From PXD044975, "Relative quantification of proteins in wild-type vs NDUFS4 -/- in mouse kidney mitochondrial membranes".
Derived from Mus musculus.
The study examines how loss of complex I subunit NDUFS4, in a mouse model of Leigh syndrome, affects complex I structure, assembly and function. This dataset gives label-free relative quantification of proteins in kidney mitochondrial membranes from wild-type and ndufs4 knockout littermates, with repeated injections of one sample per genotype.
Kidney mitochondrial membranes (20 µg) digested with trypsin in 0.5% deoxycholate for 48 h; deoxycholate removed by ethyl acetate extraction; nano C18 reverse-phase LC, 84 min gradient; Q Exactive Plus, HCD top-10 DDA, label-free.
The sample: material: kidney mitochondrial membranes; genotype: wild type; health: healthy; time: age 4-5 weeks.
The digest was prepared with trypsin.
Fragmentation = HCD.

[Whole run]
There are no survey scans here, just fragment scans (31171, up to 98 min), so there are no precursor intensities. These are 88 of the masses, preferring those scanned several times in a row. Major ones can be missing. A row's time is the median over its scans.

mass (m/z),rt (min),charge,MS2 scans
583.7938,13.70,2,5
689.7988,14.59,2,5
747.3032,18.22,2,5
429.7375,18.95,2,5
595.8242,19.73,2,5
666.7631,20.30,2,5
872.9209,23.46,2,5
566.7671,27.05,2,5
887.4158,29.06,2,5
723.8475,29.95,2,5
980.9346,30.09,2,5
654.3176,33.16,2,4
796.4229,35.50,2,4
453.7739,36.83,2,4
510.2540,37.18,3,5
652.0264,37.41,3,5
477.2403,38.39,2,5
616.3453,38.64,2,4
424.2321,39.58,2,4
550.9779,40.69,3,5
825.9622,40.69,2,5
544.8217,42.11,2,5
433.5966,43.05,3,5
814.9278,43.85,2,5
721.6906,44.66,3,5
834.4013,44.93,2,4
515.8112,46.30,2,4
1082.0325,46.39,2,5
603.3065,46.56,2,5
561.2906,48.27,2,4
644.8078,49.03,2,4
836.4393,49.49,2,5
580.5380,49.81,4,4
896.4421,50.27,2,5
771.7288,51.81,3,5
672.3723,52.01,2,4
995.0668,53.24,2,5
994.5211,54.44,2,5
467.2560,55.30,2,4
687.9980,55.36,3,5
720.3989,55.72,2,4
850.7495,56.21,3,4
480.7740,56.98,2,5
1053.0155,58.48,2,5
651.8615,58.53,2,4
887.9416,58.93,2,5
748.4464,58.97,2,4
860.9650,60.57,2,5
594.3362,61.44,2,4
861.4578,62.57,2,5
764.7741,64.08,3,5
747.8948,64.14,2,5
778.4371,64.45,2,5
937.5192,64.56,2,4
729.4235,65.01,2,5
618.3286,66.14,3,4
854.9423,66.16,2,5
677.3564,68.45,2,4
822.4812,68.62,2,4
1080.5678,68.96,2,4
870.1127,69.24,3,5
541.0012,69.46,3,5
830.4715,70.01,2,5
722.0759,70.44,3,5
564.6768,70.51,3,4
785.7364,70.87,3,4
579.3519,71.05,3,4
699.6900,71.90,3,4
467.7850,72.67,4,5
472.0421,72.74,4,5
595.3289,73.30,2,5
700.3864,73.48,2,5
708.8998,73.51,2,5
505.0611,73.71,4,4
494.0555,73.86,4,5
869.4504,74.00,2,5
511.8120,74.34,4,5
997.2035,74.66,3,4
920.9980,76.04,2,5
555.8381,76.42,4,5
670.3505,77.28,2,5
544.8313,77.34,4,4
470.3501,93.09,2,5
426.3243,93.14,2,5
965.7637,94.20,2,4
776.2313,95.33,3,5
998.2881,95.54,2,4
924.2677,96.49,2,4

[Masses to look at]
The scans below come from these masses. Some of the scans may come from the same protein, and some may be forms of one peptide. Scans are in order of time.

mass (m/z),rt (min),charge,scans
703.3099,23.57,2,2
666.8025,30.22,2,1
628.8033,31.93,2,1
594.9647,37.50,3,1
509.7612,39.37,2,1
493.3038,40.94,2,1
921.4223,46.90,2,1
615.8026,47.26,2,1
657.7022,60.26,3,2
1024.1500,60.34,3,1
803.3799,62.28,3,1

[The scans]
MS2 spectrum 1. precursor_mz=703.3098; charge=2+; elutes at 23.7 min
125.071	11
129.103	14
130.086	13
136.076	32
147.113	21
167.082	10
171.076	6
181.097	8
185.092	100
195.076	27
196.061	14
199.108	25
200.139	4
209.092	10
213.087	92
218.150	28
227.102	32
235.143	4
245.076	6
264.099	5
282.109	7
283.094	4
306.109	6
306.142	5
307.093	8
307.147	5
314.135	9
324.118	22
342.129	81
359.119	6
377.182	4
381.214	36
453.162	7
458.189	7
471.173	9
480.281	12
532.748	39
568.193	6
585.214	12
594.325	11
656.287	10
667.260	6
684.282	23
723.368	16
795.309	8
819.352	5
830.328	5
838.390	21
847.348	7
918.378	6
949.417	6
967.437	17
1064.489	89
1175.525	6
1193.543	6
Proposed peptide: DPEPEDENVYAK 0.99
Source protein: NADH dehydrogenase [ubiquinone] 1 beta subcomplex subunit 11, mitochondrial (Ndufb11, O09111)
Peak annotations:
y1-H2O	129.103
y1-NH3	130.086
imm Y	136.076
y1	147.113
a2	185.092
b2-H2O	195.076
internal PE-CO	199.108
y2-H2O	200.139
internal PE-H2O	209.092
b2	213.087
y2	218.150
internal PE	227.102
internal ED	245.076
a3	314.135
b3-H2O	324.118
b3	342.129
internal DEN	359.119
internal NVY	377.182
y3	381.214
internal DENV	458.189
internal EPED	471.173
y4	480.281
y9++	532.748
internal PEDEN	585.214
y5	594.325
internal PEDENV	684.282
y6	723.368
y7	838.390
y8	967.437
y9	1064.489
y10-H2O	1175.525
y10	1193.543

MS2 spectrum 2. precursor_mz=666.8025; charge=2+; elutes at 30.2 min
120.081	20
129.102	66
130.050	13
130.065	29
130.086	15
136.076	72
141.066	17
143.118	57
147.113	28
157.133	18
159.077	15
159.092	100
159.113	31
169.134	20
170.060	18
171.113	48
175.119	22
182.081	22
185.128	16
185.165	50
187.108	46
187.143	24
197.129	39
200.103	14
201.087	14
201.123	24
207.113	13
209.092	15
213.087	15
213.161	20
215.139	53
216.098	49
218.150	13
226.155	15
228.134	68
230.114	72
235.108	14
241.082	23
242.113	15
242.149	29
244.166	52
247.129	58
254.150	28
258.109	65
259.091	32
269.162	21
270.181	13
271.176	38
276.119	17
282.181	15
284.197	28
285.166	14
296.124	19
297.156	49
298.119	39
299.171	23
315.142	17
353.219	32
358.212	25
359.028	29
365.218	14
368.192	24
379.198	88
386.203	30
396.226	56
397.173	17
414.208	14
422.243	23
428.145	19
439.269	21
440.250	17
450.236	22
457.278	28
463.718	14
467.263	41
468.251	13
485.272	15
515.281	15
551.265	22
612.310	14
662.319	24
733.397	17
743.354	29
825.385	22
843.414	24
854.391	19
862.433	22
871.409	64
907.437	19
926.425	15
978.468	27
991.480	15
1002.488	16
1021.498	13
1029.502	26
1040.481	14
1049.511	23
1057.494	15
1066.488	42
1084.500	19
Proposed peptide: QREPTMQWQE 0.75; else another sequence or form 0.25
Source protein: NADH dehydrogenase [ubiquinone] 1 beta subcomplex subunit 11, mitochondrial (Ndufb11, O09111), if the peptide is right
Peak annotations:
y1-H2O	130.050
imm W	159.092
y2-H2O	258.109
y2-NH3	259.091
y2	276.119
b2	285.166
b3	414.208
b5	612.310
b6	743.354
a7	843.414
b7-NH3	854.391
b7	871.409
b8	1057.494

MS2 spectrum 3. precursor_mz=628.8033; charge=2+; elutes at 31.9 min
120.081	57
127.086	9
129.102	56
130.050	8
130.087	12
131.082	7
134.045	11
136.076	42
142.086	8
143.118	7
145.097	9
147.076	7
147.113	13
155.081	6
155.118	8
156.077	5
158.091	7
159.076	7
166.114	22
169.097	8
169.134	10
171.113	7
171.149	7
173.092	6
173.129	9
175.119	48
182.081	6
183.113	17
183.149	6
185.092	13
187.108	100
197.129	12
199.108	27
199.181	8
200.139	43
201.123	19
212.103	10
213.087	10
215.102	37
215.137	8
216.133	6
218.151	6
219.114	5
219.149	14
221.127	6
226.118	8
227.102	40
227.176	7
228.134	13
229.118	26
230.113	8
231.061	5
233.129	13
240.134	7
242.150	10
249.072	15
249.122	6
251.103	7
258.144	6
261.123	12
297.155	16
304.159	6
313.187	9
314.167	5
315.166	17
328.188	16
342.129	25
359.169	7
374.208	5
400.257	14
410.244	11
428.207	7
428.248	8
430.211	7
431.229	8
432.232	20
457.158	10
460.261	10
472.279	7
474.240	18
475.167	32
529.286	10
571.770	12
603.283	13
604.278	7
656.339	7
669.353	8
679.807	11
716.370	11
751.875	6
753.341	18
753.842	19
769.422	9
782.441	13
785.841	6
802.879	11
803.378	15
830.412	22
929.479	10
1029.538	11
Proposed peptide: DPSKIQLPEDD 0.80; else another sequence or form 0.20
Source protein: NADH dehydrogenase [ubiquinone] 1 beta subcomplex subunit 11, mitochondrial (Ndufb11, O09111), if the peptide is right
Peak annotations:
y1	134.045
a2	185.092
b2	213.087
y2-H2O	231.061
y2	249.072
y4-H2O	457.158
y4	475.167
b6	669.353
b7	782.441

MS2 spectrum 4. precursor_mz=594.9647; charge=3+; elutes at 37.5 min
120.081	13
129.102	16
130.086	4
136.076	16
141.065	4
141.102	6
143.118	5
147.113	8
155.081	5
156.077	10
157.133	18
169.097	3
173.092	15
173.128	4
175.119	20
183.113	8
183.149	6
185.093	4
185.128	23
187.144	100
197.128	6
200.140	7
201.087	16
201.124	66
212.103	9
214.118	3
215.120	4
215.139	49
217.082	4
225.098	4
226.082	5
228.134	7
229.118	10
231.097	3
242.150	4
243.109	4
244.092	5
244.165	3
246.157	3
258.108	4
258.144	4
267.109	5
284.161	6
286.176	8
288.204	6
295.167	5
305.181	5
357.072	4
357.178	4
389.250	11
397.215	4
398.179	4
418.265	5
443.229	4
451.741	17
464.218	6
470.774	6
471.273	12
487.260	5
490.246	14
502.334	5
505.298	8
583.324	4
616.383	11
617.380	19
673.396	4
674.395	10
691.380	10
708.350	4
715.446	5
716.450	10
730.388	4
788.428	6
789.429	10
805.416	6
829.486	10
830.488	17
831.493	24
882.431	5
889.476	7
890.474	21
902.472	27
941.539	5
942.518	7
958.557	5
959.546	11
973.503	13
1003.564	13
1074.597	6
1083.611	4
Proposed peptide: unassigned

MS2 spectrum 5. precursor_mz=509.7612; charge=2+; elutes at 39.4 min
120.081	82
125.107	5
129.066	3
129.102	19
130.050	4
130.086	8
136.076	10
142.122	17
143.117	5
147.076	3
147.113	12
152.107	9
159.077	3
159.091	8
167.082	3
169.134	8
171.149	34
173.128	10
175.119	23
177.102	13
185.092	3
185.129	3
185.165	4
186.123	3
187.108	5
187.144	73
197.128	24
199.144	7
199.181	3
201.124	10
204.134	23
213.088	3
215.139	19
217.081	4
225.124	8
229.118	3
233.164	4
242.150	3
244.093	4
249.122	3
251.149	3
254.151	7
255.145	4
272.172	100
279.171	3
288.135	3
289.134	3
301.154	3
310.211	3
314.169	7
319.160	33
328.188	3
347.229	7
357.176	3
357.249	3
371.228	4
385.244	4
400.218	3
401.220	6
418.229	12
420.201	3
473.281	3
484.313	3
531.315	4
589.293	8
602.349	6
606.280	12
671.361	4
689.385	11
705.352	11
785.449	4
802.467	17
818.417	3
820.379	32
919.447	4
Proposed peptide: VVDVWNMR 0.99
Source protein: NADH dehydrogenase [ubiquinone] 1 beta subcomplex subunit 11, mitochondrial (Ndufb11, O09111)
Peak annotations:
imm W	159.091
a2	171.149
y1	175.119
b2	199.144
y2-NH3	289.134
b3	314.169
y3	420.201
y4	606.280
y5	705.352
y6	820.379
y7	919.447

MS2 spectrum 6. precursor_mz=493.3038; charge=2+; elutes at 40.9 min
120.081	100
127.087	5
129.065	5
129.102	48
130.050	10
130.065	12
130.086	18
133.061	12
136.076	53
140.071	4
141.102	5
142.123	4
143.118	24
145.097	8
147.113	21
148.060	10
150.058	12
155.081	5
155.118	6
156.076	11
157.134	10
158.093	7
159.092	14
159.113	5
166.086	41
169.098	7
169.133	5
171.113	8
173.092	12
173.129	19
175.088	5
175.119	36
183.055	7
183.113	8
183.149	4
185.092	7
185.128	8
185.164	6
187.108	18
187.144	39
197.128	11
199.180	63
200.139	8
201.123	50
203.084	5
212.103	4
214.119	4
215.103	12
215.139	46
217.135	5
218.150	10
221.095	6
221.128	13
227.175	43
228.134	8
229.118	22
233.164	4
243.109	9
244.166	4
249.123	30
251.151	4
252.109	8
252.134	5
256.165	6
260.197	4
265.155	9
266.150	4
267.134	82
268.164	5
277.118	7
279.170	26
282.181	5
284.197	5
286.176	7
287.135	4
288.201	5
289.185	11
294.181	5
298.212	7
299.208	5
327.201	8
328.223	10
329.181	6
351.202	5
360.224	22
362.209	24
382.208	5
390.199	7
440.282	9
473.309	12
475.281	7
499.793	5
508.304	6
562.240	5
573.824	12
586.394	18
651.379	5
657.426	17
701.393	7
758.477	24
Proposed peptide: GGITALIAAAK 0.99
Source protein: Serine hydrolase BPHL (Bphl, Q8R164)
Peak annotations:
y1-H2O	129.102
y1-NH3	130.086
y1	147.113
a3	200.139
y2-NH3	201.123
y2	218.150
b3	228.134
y3	289.185
b4	329.181
y4	360.224
b5-H2O	382.208
y5	473.309
y6	586.394
y7	657.426
y8	758.477

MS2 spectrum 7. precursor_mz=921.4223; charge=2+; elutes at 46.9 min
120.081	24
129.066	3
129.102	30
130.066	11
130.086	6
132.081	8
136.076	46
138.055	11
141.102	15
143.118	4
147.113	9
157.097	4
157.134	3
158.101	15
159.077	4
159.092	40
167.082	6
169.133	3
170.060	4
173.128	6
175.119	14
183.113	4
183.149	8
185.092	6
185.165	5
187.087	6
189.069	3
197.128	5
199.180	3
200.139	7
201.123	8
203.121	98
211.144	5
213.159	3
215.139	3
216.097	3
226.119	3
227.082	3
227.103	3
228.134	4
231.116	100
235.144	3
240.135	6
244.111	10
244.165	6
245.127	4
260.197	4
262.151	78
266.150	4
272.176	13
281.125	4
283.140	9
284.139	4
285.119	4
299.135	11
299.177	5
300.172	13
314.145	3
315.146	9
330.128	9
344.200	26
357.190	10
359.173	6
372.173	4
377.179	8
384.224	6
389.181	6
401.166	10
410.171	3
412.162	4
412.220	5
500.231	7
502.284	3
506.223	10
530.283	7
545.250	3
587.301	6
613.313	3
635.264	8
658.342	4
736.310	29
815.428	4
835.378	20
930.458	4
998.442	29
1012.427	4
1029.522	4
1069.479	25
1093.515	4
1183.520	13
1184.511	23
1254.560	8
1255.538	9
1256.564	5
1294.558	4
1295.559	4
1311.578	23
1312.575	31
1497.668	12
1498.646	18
Proposed peptide: MVIWGAN(deam)AYVTEEDSR 0.99
Source protein: Serine hydrolase BPHL (Bphl, Q8R164)
Peak annotations:
internal GA	129.066
imm Y	136.076
imm W	159.092
internal VT-CO	173.128
y1	175.119
internal VT-H2O	183.113
internal VI-CO	185.165
internal VT	201.123
a2	203.121
internal VI	213.159
b2	231.116
y2-NH3	245.127
y2	262.151
internal IW-CO	272.176
internal IW	300.172
internal WGA	315.146
b3	344.200
internal IWG	357.190
y3	377.179
a4	502.284
y4	506.223
b4	530.283
b5	587.301
y5	635.264
b6	658.342
y6	736.310
y7	835.378
y8	998.442
y9	1069.479
y10	1184.511
y11	1255.538
y12-H2O	1294.558
y12-H2O 13C	1295.559
y12	1312.575
y13	1498.646

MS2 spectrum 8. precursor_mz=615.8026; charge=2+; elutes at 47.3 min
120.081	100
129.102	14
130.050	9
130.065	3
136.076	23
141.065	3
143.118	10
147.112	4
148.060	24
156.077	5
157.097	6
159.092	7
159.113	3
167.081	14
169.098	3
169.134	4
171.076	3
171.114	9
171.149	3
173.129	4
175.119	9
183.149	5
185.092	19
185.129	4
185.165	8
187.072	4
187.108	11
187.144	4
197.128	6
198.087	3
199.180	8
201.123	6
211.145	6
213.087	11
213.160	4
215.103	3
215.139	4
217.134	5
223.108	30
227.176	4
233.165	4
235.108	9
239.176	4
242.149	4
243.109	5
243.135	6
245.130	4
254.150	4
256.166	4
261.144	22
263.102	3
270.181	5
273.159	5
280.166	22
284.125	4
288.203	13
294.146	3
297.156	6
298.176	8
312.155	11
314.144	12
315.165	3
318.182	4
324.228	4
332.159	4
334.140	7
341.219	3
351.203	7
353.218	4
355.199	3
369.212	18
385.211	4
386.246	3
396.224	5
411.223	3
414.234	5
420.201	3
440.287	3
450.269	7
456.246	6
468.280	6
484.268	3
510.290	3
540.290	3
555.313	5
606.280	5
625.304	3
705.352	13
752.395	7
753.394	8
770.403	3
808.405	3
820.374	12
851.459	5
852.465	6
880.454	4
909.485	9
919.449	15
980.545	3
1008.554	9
Relative to scan 5, the neutral mass is about 212.08 Da heavier. Shared peaks include that scan's y1, y3, y4, y5, y6 and y7. Moved by the same mass: scan 5's b2 to 411.223 (b4 here).
Proposed peptide: DPVVDVWNMR 0.90
Source protein: NADH dehydrogenase [ubiquinone] 1 beta subcomplex subunit 11, mitochondrial (Ndufb11, O09111)
Peak annotations:
imm W	159.092
y1	175.119
a2	185.092
b2	213.087
b3-H2O	294.146
b3	312.155
b4	411.223
y3	420.201
y4	606.280
y5	705.352
y6	820.374
y7	919.449

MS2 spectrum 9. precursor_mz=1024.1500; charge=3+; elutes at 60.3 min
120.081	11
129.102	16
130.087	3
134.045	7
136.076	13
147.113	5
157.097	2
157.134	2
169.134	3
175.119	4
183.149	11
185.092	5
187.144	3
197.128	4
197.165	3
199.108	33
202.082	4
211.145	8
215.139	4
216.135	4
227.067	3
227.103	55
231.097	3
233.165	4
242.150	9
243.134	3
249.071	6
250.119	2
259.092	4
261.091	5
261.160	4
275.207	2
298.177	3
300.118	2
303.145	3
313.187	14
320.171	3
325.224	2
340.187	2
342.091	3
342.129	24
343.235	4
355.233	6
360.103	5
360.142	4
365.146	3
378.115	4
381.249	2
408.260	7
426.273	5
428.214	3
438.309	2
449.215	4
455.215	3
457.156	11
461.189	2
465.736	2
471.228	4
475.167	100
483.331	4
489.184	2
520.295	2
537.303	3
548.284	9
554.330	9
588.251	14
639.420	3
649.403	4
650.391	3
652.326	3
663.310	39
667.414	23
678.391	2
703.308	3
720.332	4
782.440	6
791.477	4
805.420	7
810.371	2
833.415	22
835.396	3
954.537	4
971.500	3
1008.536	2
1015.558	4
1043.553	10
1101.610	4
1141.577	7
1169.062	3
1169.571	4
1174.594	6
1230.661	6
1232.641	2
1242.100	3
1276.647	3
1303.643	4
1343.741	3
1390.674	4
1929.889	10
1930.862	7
Proposed peptide: YREVN(deam)GLPIMESNYFDPSKIQLPEDD 0.99
Source protein: NADH dehydrogenase [ubiquinone] 1 beta subcomplex subunit 11, mitochondrial (Ndufb11, O09111)
Peak annotations:
imm F	120.081
y1	134.045
imm Y	136.076
internal PS-CO	157.097
internal LP-CO	183.149
internal PS	185.092
internal PE-CO	199.108
internal SN	202.082
internal LP	211.145
internal SK	216.135
internal PE	227.103
internal IQ	242.150
y2	249.071
internal ME	261.091
internal DPS	300.118
b2-NH3	303.145
internal PSK	313.187
b2	320.171
internal LPE	340.187
internal PED	342.129
internal IQL	355.233
y3-H2O	360.103
internal SNY	365.146
y3	378.115
internal GLPI	381.249
internal PSKI	426.273
internal DPSK	428.214
b3	449.215
internal LPED	455.215
y4-H2O	457.156
b8++	465.736
internal PIME	471.228
y4	475.167
internal KIQL	483.331
b4	548.284
internal PSKIQ	554.330
y5	588.251
b11++	652.326
b5	663.310
internal PSKIQL	667.414
b6-NH3	703.308
b6	720.332
a7	805.420
b7	833.415
a9	1015.558
b9	1043.553
y10	1141.577
b20-H2O++	1169.062
b20-H2O++ 13C	1169.571
b10	1174.594
b21++	1242.100
b11	1303.643
b12	1390.674

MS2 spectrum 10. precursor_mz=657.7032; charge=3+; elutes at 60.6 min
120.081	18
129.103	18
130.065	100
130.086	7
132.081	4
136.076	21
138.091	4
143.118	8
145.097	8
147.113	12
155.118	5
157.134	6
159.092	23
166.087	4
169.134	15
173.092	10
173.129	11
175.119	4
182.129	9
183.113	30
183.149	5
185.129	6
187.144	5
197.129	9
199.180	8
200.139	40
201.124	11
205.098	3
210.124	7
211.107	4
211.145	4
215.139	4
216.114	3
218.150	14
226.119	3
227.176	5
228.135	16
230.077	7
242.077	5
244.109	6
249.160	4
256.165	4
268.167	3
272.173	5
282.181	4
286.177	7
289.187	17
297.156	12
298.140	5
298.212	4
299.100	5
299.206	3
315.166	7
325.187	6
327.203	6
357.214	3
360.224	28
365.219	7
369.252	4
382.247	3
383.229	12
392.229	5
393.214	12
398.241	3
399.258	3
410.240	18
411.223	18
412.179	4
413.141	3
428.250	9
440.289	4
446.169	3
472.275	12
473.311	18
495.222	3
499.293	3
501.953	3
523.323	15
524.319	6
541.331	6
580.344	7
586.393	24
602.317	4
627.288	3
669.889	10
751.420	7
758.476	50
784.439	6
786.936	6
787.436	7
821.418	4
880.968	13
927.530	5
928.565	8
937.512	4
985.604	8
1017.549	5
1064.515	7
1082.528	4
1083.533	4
Compared with scan 6, this peptide measures about 985.49 Da heavier. Shared peaks include that scan's y1, y2, y3, y4, y5, y6 and y8.
Proposed peptide: QVSLLGWSDGGITALIAAAK 0.99
Source protein: Serine hydrolase BPHL (Bphl, Q8R164)
Peak annotations:
y1-H2O	129.103
y1-NH3	130.086
y3++	145.097
y1	147.113
internal AL-CO	157.134
imm W	159.092
internal TA	173.092
internal AL	185.129
internal IT-CO	187.144
internal IT-H2O	197.129
internal LL-CO	199.180
a2	200.139
y2-NH3	201.124
b2-H2O	210.124
b2-NH3	211.107
internal IT	215.139
internal GW-CO	216.114
y2	218.150
internal LL	227.176
b2	228.135
internal DGG	230.077
internal GW	244.109
internal IAA	256.165
internal ITA-H2O	268.167
internal ITA	286.177
y3	289.187
b3-H2O	297.156
b3-NH3	298.140
internal ALI	298.212
b3	315.166
internal IAAA	327.203
y4	360.224
internal ALIA	369.252
internal ITAL	399.258
b4-H2O	410.240
b4-NH3	411.223
b4	428.250
internal GWSD	446.169
y5	473.311
b5-H2O	523.323
b5	541.331
b6-H2O	580.344
y6	586.393
y8	758.476
b7	784.439
y11	985.604
b11-H2O	1082.528
b11-H2O 13C	1083.533

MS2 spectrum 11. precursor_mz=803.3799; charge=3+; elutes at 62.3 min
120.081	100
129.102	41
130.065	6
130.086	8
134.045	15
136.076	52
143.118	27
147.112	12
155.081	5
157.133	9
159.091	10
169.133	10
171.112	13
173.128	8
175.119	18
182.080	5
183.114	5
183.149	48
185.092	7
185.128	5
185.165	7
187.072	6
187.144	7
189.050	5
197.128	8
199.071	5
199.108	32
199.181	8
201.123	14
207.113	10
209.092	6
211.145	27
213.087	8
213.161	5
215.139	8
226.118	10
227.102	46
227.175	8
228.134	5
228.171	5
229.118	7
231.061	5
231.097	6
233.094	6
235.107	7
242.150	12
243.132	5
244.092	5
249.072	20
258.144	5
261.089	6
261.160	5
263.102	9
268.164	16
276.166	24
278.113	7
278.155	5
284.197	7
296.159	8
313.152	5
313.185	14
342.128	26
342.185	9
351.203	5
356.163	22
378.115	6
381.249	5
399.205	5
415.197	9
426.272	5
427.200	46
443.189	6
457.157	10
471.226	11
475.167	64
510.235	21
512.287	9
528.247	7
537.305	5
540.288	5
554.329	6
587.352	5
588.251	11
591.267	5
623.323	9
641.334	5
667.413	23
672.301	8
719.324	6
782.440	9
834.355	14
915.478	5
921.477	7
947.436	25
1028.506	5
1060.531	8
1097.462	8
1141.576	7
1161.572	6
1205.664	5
Compared with scan 9, the neutral mass is about 662.31 Da lighter. Shared peaks include that scan's y1, y2, y3, y4, y5 and y10. Shifted by that mass: scan 9's b9 to 381.249 (b4 here), b10 to 512.287 (b5 here), b11 to 641.334 (b6 here).
Proposed peptide: GLPIMESNYFDPSKIQLPEDD 0.99
Source protein: NADH dehydrogenase [ubiquinone] 1 beta subcomplex subunit 11, mitochondrial (Ndufb11, O09111)
Peak annotations:
imm F	120.081
y1	134.045
imm Y	136.076
a2	143.118
b2	171.112
y2-H2O	231.061
y2	249.072
b3	268.164
internal PSK	313.185
internal PED	342.128
internal PIM	342.185
y3	378.115
b4	381.249
internal PSKI	426.272
y4-H2O	457.157
internal PIME	471.226
y4	475.167
b5	512.287
internal PSKIQ	554.329
y5	588.251
b6-H2O	623.323
b6	641.334
internal PSKIQL	667.413
internal PIMESN	672.301
y10	1141.576

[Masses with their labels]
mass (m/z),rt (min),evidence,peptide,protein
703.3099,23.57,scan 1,DPEPEDENVYAK,Ndufb11
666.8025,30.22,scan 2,QREPTMQWQE (uncertain),"Ndufb11, if the peptide is right"
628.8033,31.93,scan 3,DPSKIQLPEDD (uncertain),"Ndufb11, if the peptide is right"
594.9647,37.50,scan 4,no label,-
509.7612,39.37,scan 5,VVDVWNMR,Ndufb11
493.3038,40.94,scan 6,GGITALIAAAK,Bphl
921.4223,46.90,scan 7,MVIWGAN(deam)AYVTEEDSR,Bphl
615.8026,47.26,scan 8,DPVVDVWNMR,Ndufb11
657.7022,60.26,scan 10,QVSLLGWSDGGITALIAAAK,Bphl
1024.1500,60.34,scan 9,YREVN(deam)GLPIMESNYFDPSKIQLPEDD,Ndufb11
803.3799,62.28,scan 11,GLPIMESNYFDPSKIQLPEDD,Ndufb11

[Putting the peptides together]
- Scans 1, 5, 8, 9 and 11: 5 peptides of NADH dehydrogenase [ubiquinone] 1 beta subcomplex subunit 11, mitochondrial (Ndufb11, O09111). These scans cover residues 56-67, 77-86 and 126-151 of its 151 residues. Scans 2 and 3 may belong here too.
- Scans 6, 7 and 10: 3 peptides of Serine hydrolase BPHL (Bphl, Q8R164). These scans cover residues 132-151 and 159-174 of its 291 residues.